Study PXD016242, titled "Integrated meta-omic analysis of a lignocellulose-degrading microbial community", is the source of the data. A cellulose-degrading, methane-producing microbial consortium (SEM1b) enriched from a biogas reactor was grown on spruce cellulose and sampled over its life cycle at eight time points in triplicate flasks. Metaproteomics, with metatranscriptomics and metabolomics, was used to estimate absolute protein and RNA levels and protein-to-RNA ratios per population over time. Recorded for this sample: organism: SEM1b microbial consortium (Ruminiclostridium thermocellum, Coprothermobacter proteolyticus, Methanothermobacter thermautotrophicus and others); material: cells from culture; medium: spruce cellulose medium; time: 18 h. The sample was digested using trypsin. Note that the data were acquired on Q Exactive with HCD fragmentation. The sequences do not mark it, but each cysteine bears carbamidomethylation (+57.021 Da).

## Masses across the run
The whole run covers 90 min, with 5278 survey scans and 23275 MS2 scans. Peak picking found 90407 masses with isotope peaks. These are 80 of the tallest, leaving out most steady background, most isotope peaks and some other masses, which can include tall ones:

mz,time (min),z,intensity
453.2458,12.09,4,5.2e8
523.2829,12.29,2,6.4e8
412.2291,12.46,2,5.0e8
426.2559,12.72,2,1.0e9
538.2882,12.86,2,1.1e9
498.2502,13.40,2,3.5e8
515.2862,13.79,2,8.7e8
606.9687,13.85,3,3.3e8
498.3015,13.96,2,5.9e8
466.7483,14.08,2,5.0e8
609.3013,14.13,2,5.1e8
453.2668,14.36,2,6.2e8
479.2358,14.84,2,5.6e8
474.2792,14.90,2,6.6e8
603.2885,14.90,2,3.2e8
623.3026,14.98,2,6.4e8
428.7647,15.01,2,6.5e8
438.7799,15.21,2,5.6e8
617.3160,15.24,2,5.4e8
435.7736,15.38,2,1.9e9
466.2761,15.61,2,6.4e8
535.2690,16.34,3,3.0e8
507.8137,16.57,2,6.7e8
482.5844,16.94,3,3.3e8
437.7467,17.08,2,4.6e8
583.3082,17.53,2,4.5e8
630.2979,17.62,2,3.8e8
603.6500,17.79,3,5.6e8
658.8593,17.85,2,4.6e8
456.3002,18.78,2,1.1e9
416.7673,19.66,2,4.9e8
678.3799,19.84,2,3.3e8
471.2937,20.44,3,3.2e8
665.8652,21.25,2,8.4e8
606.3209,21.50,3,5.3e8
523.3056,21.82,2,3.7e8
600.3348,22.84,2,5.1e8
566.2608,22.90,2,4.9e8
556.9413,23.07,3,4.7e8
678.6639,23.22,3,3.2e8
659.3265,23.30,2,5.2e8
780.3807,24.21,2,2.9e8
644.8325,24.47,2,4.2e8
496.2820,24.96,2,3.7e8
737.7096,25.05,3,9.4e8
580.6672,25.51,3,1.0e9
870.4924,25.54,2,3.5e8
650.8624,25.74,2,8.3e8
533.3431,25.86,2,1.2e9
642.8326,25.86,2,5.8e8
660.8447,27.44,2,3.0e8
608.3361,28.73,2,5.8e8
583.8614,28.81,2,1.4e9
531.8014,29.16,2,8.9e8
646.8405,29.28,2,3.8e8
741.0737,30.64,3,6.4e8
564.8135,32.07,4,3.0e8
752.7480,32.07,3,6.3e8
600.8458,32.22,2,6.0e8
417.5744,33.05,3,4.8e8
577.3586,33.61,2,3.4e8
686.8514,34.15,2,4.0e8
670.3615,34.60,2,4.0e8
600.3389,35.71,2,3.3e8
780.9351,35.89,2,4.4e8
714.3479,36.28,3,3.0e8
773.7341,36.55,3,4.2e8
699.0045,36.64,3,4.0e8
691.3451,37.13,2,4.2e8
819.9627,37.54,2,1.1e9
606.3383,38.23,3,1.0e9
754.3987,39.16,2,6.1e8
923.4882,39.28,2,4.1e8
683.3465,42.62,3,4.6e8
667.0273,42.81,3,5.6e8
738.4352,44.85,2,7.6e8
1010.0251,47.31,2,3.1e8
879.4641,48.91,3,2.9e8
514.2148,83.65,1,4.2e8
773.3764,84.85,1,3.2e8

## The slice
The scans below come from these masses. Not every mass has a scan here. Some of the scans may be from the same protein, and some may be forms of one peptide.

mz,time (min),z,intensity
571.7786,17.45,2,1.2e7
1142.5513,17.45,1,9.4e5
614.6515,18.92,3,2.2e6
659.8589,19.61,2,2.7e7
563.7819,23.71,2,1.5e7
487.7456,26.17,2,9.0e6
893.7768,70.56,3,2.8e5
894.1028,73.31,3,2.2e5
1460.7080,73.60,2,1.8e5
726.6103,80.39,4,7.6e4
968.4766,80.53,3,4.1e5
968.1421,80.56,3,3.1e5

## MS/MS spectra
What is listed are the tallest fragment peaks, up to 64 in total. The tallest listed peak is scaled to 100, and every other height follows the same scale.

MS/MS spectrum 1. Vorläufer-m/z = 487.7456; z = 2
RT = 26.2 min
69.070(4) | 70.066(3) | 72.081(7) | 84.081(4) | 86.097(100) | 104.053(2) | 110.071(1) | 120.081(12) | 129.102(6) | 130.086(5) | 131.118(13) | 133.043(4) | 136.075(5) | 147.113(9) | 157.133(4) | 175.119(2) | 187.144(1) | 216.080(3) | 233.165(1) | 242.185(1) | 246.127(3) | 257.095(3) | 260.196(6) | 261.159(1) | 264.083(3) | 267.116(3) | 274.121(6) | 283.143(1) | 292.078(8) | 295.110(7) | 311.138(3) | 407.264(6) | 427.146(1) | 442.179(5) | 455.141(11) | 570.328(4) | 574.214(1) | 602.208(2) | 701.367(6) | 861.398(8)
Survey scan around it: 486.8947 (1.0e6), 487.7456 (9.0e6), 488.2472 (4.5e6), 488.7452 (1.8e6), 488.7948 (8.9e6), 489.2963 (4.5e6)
Candidate peptides:
  ICMYFLK (99%)
Protein: Aspartate--ammonia ligase (asnA, A3DBI1, Acetivibrio thermocellus)
Peak labels:
- immonium K-NH3, 84.081
- immonium L/I, 86.097
- immonium M, 104.053
- immonium F, 120.081
- y1-H2O, 129.102
- y1-NH3, 130.086
- immonium C(cam), 133.043
- immonium Y, 136.075
- y1, 147.113
- internal FL-CO, 233.165
- y2-H2O, 242.185
- a2, 246.127
- y2, 260.196
- internal FL, 261.159
- internal CM-CO, 264.083
- internal MY-CO, 267.116
- b2, 274.121
- internal YF-CO, 283.143
- internal CM, 292.078
- internal MY, 295.110
- internal YF, 311.138
- y3, 407.264
- internal MYF, 442.179
- internal CMY, 455.141
- y4, 570.328
- internal CMYF, 602.208
- y5, 701.367
- y6, 861.398

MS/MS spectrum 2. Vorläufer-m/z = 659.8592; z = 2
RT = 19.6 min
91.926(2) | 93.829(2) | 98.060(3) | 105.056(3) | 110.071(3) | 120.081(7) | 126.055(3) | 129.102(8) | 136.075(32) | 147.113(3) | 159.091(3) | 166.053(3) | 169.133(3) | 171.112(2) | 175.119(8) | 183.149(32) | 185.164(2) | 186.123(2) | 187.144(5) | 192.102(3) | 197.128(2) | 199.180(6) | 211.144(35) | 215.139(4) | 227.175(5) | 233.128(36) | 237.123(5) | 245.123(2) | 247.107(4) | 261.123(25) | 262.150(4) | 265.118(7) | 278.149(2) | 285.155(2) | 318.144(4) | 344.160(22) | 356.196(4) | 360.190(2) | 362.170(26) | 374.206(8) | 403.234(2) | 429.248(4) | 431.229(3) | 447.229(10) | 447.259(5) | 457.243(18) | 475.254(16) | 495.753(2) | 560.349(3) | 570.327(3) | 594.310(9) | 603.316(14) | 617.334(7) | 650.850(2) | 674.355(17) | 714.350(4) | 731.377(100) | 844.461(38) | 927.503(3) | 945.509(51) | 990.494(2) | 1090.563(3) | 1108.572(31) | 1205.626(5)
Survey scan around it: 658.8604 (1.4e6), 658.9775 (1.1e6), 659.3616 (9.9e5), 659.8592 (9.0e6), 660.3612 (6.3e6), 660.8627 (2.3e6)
Candidate peptides:
  LPYTIGGGIGQSR (99%)
Protein: Aspartate--ammonia ligase (asnA, A3DBI1, Acetivibrio thermocellus)
Peak labels:
- immonium Y, 136.075
- internal IG, 171.112
- y1, 175.119
- a2, 183.149
- internal TI-CO, 187.144
- internal TI-H2O, 197.128
- b2, 211.144
- internal TI, 215.139
- internal PY-CO, 233.128
- internal YT-CO, 237.123
- y2-NH3, 245.123
- internal YT-H2O, 247.107
- internal PY, 261.123
- y2, 262.150
- internal YT, 265.118
- internal IGGG, 285.155
- internal PYT-H2O, 344.160
- b3-H2O, 356.196
- internal PYT, 362.170
- b3, 374.206
- y4, 447.229
- a4, 447.259
- b4-H2O, 457.243
- b4, 475.254
- b5-H2O, 570.327
- y12-H2O²⁺, 594.310
- y12²⁺, 603.316
- y6, 617.334
- prec-H2O²⁺, 650.850
- y7, 674.355
- y8-NH3, 714.350
- y8, 731.377
- y9, 844.461
- y10-H2O, 927.503
- y10, 945.509
- y11-H2O, 1090.563
- y11, 1108.572
- y12, 1205.626

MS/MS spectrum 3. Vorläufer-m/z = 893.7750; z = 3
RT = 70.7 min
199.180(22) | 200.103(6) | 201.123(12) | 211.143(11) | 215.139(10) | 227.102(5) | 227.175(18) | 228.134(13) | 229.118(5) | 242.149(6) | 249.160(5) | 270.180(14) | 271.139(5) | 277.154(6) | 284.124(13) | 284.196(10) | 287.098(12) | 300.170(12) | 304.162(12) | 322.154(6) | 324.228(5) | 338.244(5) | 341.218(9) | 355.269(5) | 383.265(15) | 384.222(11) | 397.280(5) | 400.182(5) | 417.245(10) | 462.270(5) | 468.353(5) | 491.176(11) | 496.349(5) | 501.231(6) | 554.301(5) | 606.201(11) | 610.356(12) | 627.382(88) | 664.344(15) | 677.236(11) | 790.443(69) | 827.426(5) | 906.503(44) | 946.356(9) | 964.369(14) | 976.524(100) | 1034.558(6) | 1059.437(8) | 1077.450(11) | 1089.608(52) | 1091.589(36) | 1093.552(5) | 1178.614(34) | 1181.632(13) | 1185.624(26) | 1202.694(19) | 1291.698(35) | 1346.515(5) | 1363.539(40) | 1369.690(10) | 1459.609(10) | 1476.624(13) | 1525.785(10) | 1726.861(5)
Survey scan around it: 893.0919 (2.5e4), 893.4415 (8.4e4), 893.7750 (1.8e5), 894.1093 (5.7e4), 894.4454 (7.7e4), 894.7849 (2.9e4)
Candidate peptides:
  APDYDDWTLNGDIILWYPLLER isolated at M+1 (95%)
Protein: Aspartate--ammonia ligase (asnA, A3DBI1, Acetivibrio thermocellus)
Peak labels:
- internal II-CO, 199.180
- internal DI-CO, 201.123
- internal PL, 211.143
- internal TL, 215.139
- internal II, 227.175
- internal LN, 228.134
- internal DI, 229.118
- b3, 284.124
- internal NGD, 287.098
- internal LW, 300.170
- y2, 304.162
- internal PLL, 324.228
- internal LNGD, 400.182
- y3, 417.245
- internal PDYD, 491.176
- internal PDYDD, 606.201
- y5-NH3, 610.356
- y5, 627.382
- b6, 677.236
- y6, 790.443
- b8-H2O, 946.356
- b8, 964.369
- y7, 976.524
- b9-H2O, 1059.437
- b9, 1077.450
- y8, 1089.608
- y9, 1202.694
- b12-NH3, 1346.515
- b12, 1363.539
- b13-NH3, 1459.609
- b13, 1476.624

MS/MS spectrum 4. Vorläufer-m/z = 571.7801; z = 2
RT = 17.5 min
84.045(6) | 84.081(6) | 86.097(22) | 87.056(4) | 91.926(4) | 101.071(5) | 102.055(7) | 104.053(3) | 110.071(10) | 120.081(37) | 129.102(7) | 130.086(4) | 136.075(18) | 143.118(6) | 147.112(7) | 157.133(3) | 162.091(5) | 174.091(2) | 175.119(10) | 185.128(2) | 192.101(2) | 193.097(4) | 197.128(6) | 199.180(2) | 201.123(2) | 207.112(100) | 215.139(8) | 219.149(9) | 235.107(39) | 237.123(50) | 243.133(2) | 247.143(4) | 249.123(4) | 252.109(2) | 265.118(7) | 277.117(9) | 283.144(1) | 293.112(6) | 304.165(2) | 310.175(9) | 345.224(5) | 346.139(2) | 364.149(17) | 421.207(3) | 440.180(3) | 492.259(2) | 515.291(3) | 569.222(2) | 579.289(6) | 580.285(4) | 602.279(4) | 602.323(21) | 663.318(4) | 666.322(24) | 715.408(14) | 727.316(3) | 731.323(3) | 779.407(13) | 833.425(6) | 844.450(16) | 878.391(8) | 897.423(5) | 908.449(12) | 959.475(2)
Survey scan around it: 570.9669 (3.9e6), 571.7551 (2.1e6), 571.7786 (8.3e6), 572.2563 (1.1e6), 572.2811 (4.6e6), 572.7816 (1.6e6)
Candidate peptides:
  SFEISSM(ox)GIR (99%)
Protein: Aspartate--ammonia ligase (asnA, A3DBI1, Acetivibrio thermocellus)
Peak labels:
- immonium E-H2O, 84.045
- immonium L/I, 86.097
- immonium E, 102.055
- immonium M, 104.053
- immonium F, 120.081
- y1, 175.119
- internal IS, 201.123
- a2, 207.112
- internal EI-CO, 215.139
- b2, 235.107
- internal EI, 243.133
- internal FE-CO, 249.123
- internal FE, 277.117
- y3, 345.224
- b3-H2O, 346.139
- b3, 364.149
- y4, 492.259
- y5-CH4SO, 515.291
- y5, 579.289
- y6-CH4SO, 602.323
- y6, 666.322
- y7-CH4SO, 715.408
- y7, 779.407
- y8-CH4SO, 844.450
- y8, 908.449

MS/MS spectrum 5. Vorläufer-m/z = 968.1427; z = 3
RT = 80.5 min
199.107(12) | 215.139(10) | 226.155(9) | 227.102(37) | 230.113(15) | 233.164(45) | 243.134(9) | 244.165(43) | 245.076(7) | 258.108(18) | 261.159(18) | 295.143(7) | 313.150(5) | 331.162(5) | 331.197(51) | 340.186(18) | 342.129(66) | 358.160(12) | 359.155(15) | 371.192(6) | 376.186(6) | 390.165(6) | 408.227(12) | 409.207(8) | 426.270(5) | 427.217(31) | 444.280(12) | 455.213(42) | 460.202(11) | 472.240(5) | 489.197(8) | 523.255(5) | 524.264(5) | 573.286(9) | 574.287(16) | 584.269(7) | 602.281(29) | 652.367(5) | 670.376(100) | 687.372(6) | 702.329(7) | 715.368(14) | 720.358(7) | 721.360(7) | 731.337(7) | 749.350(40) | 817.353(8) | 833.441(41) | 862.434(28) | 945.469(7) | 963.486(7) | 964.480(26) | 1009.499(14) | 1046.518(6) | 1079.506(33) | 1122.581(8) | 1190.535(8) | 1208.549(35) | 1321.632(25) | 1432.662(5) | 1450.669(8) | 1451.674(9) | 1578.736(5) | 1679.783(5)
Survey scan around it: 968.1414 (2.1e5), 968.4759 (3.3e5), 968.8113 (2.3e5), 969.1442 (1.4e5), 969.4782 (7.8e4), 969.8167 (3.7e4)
Candidate peptides:
  FLPEDIFFITTQELEDMYPELSPK (99%)
Protein: Aspartate--ammonia ligase (asnA, A3DBI1, Acetivibrio thermocellus)
Peak labels:
- internal PE-CO, 199.107
- internal IT, 215.139
- y2-H2O, 226.155
- internal PE, 227.102
- internal TQ, 230.113
- a2, 233.164
- internal EL, 243.134
- y2, 244.165
- internal ED, 245.076
- internal QE, 258.108
- b2, 261.159
- internal FF, 295.143
- internal TTQ-H2O, 313.150
- internal TTQ, 331.162
- y3, 331.197
- internal LPE, 340.186
- internal PED, 342.129
- internal EDI, 358.160
- internal TQE, 359.155
- internal QEL, 371.192
- internal DIF, 376.186
- internal YPE, 390.165
- internal IFF, 408.227
- y4-H2O, 426.270
- internal PELS, 427.217
- y4, 444.280
- internal LPED, 455.213
- internal TTQE, 460.202
- internal TQEL, 472.240
- internal LEDM, 489.197
- internal DIFF, 523.255
- a5, 574.287
- b5-H2O, 584.269
- b5, 602.281
- y6-H2O, 652.367
- y6, 670.376
- a6, 687.372
- b6, 715.368
- internal PEDIFF, 749.350
- y7, 833.441
- b7, 862.434
- y8, 964.480
- b8, 1009.499
- y9, 1079.506
- b9, 1122.581
- y10-H2O, 1190.535
- y10, 1208.549
- y11, 1321.632
- y12-H2O, 1432.662
- y12, 1450.669
- y12 M+1, 1451.674
- y13, 1578.736
- y14, 1679.783

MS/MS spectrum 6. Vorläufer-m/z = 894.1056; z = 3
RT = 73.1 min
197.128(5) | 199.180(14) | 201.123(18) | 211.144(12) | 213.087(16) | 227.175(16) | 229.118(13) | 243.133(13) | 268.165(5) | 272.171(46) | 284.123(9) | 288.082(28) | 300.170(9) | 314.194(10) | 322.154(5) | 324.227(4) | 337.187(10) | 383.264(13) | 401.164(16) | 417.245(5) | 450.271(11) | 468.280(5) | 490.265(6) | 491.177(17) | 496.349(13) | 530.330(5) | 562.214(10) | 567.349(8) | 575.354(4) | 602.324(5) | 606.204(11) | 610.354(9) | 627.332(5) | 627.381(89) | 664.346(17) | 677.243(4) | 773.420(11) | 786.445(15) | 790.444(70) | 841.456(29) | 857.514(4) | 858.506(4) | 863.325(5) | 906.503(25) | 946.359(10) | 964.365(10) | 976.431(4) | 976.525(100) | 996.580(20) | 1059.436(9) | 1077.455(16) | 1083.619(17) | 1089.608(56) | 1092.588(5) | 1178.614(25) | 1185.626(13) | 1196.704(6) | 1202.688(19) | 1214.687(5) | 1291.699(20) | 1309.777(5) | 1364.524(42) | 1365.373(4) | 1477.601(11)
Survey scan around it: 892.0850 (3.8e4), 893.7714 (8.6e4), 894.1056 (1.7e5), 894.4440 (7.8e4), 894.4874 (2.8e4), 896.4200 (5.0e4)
Candidate peptides:
  APDYDDWTLN(deam)GDIILWYPLLER isolated at M+1 (90%)
Protein: Aspartate--ammonia ligase (asnA, A3DBI1, Acetivibrio thermocellus)
Peak labels:
- internal II-CO, 199.180
- internal LN(deam)-CO, 201.123
- internal PL, 211.144
- internal PD, 213.087
- internal II, 227.175
- internal LN(deam), 229.118
- internal LE, 243.133
- b3, 284.123
- internal N(deam)GD, 288.082
- internal LW, 300.170
- y5²⁺, 314.194
- internal PLL, 324.227
- internal LN(deam)GD, 401.164
- y3, 417.245
- internal PDYD, 491.177
- y4, 530.330
- b5, 562.214
- internal PDYDD, 606.204
- y5-NH3, 610.354
- y5, 627.381
- b6, 677.243
- y6-NH3, 773.420
- y6, 790.444
- b7, 863.325
- b8-H2O, 946.359
- b8, 964.365
- y7, 976.525
- b9-H2O, 1059.436
- b9, 1077.455
- y8, 1089.608
- y9, 1202.688
- b12, 1364.524
- b13, 1477.601

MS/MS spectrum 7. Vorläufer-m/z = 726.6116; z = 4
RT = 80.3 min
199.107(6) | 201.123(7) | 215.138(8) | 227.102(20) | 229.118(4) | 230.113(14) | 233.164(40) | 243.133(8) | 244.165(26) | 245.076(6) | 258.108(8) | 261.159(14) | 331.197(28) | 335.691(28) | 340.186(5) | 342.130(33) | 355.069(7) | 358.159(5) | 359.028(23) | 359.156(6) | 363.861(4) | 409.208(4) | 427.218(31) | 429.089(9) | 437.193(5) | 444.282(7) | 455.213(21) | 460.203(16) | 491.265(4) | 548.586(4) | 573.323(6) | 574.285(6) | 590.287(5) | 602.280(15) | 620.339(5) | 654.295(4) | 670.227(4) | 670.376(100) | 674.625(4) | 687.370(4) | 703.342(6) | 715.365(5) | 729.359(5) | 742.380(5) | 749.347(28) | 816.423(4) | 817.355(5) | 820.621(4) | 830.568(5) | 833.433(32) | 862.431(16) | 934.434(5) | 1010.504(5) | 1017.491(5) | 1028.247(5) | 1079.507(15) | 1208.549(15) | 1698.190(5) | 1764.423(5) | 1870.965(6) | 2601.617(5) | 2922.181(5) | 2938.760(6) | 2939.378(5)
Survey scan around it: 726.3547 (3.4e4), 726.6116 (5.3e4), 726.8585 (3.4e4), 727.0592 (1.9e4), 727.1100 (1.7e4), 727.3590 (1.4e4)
Candidate peptides:
  FLPEDIFFITTQELEDMYPELSPK isolated at M+1 (98%)
Protein: Aspartate--ammonia ligase (asnA, A3DBI1, Acetivibrio thermocellus)
Peak labels:
- internal PE-CO, 199.107
- internal LS, 201.123
- internal IT, 215.138
- internal PE, 227.102
- internal DI, 229.118
- internal TQ, 230.113
- a2, 233.164
- internal EL, 243.133
- y2, 244.165
- internal ED, 245.076
- internal QE, 258.108
- b2, 261.159
- y3, 331.197
- y6²⁺, 335.691
- internal LPE, 340.186
- internal PED, 342.130
- internal EDI, 358.159
- internal TQE, 359.156
- internal PELS, 427.218
- y4, 444.282
- internal LPED, 455.213
- internal TTQE, 460.203
- y5, 573.323
- a5, 574.285
- b5, 602.280
- y6, 670.376
- a6, 687.370
- b6, 715.365
- internal PEDIFF, 749.347
- y7, 833.433
- b7, 862.431
- y9, 1079.507
- y10, 1208.549

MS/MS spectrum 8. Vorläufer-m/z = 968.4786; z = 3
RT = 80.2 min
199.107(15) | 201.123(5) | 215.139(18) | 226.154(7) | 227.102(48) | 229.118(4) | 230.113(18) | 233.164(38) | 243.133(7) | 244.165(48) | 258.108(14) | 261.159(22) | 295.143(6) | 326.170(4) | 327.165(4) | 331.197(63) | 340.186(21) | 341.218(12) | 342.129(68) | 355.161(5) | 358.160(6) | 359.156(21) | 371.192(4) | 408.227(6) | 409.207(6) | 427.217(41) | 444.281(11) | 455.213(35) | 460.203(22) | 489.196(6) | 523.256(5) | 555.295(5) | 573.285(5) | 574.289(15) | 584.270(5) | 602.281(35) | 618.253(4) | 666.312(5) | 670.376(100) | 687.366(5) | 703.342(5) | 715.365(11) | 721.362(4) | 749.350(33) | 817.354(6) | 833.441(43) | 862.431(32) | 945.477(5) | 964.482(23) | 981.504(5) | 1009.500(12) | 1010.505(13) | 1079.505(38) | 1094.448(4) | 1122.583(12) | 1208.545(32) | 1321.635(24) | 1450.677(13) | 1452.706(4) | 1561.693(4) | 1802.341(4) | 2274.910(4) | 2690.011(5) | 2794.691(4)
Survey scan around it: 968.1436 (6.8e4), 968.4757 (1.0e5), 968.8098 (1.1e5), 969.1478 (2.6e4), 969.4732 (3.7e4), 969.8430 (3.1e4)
Candidate peptides:
  FLPEDIFFITTQELEDMYPELSPK isolated at M+1 (99%)
Protein: Aspartate--ammonia ligase (asnA, A3DBI1, Acetivibrio thermocellus)
Peak labels:
- internal PE-CO, 199.107
- internal LS, 201.123
- internal IT, 215.139
- y2-H2O, 226.154
- internal PE, 227.102
- internal DI, 229.118
- internal TQ, 230.113
- a2, 233.164
- internal EL, 243.133
- y2, 244.165
- internal QE, 258.108
- b2, 261.159
- internal FF, 295.143
- y3, 331.197
- internal LPE, 340.186
- internal PED, 342.129
- internal EDI, 358.160
- internal TQE, 359.156
- internal QEL, 371.192
- internal IFF, 408.227
- internal PELS, 427.217
- y4, 444.281
- internal LPED, 455.213
- internal TTQE, 460.203
- internal DIFF, 523.256
- a5, 574.289
- b5-H2O, 584.270
- b5, 602.281
- y6, 670.376
- a6, 687.366
- b6, 715.365
- internal PEDIFF, 749.350
- y7, 833.441
- b7, 862.431
- y8, 964.482
- a8, 981.504
- b8, 1009.500
- b8 M+1, 1010.505
- y9, 1079.505
- b9, 1122.583
- y10, 1208.545
- y11, 1321.635
- y12, 1450.677
- y13-NH3, 1561.693

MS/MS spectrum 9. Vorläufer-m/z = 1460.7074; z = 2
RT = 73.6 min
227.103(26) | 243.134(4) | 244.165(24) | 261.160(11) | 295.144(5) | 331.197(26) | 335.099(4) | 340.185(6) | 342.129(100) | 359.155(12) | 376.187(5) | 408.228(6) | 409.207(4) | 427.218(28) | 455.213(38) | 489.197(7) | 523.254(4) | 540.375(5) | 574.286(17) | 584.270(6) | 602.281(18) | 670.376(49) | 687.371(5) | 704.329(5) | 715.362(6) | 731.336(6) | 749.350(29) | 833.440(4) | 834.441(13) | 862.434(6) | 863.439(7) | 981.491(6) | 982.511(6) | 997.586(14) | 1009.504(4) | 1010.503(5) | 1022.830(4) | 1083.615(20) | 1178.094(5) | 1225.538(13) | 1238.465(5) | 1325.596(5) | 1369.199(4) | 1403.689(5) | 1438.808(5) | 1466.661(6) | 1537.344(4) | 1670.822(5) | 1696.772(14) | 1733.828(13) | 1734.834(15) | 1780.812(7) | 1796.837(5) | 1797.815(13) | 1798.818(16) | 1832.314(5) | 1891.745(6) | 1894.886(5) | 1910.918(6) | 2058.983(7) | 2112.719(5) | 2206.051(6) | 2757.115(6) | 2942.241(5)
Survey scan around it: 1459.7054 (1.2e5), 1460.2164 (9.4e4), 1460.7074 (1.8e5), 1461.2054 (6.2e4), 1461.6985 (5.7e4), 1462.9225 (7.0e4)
Candidate peptides:
  FLPEDIFFITTQ(deam)ELEDM(ox)YPELSPK isolated at M+1 (85%)
  FLPEDIFFITTQELEDM(ox)YPELSPK isolated at M+2 (5%)
The extra dalton could be deamidation or an isotope peak.
Protein: Aspartate--ammonia ligase (asnA, A3DBI1, Acetivibrio thermocellus)
Peak labels for the first candidate:
- y2, 244.165
- b2, 261.160
- y3, 331.197
- internal LPE, 340.185
- internal PED, 342.129
- internal DIF, 376.187
- internal IFF, 408.228
- internal PELS, 427.218
- internal LPED, 455.213
- internal DIFF, 523.254
- a5, 574.286
- b5-H2O, 584.270
- b5, 602.281
- y6, 670.376
- a6, 687.371
- b6, 715.362
- internal PEDIFF, 749.350
- y7, 833.440
- a7, 834.441
- b7, 862.434
- b7 M+1, 863.439
- b8, 1009.504
- b8 M+1, 1010.503
- y12, 1466.661
- y14, 1696.772
- y15, 1797.815
- y15 M+1, 1798.818
- y16, 1910.918

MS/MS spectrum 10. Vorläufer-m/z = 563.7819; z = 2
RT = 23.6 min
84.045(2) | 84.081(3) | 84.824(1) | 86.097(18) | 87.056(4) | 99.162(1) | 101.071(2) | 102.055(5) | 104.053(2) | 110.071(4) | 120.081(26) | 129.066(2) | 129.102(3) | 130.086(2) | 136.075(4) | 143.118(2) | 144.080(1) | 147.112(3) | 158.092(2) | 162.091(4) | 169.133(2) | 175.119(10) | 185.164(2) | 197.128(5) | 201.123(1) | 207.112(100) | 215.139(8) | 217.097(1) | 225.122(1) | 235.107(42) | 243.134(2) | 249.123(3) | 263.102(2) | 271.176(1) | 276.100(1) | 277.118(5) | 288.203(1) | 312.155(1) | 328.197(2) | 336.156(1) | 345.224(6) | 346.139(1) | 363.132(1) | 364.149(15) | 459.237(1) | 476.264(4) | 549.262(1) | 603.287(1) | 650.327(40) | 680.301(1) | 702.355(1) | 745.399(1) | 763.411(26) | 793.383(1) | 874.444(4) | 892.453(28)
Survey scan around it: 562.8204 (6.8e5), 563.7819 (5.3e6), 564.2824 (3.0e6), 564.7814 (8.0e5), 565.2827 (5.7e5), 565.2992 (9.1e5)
Compared with scan 4, the neutral mass is about 16.00 Da lighter. The peaks in common include scan 4's b2, b3, y1 and y3. Moved by the same mass: that scan's y4 to 476.264, y6 to 650.327, y7 to 763.411, y8 to 892.453.
Candidate peptides:
  SFEISSMGIR (99%)
Protein: Aspartate--ammonia ligase (asnA, A3DBI1, Acetivibrio thermocellus)
Peak labels:
- immonium E-H2O, 84.045
- immonium L/I, 86.097
- immonium E, 102.055
- immonium M, 104.053
- immonium F, 120.081
- y1-NH3, 158.092
- y1, 175.119
- internal IS, 201.123
- a2, 207.112
- internal EI-CO, 215.139
- b2-H2O, 217.097
- internal EI-H2O, 225.122
- b2, 235.107
- internal EI, 243.134
- internal FE-CO, 249.123
- y2-NH3, 271.176
- internal SMG, 276.100
- internal FE, 277.118
- y2, 288.203
- y3-NH3, 328.197
- a3, 336.156
- y3, 345.224
- b3-H2O, 346.139
- internal SSMG, 363.132
- b3, 364.149
- y4-NH3, 459.237
- y4, 476.264
- y6, 650.327
- y7-H2O, 745.399
- y7, 763.411
- y8-H2O, 874.444
- y8, 892.453

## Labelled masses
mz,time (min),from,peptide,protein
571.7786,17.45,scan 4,SFEISSM(ox)GIR,asnA
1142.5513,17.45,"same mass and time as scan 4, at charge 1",SFEISSM(ox)GIR,asnA
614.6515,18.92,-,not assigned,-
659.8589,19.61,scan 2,LPYTIGGGIGQSR,asnA
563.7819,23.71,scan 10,SFEISSMGIR,asnA
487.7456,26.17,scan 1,ICMYFLK,asnA
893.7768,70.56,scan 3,APDYDDWTLNGDIILWYPLLER isolated at M+1,asnA
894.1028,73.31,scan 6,APDYDDWTLN(deam)GDIILWYPLLER isolated at M+1,asnA
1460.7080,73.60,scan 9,FLPEDIFFITTQ(deam)ELEDM(ox)YPELSPK isolated at M+1,asnA
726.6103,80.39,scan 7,FLPEDIFFITTQELEDMYPELSPK isolated at M+1,asnA
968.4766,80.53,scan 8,FLPEDIFFITTQELEDMYPELSPK isolated at M+1,asnA
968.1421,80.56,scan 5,FLPEDIFFITTQELEDMYPELSPK,asnA

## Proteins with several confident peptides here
- Scans 1, 2, 3, 4, 5, 6, 7, 8, 9 and 10: 5 peptides of Aspartate--ammonia ligase (asnA, A3DBI1, Acetivibrio thermocellus). These scans cover residues 175-198, 230-261 and 293-312 of its 340 residues.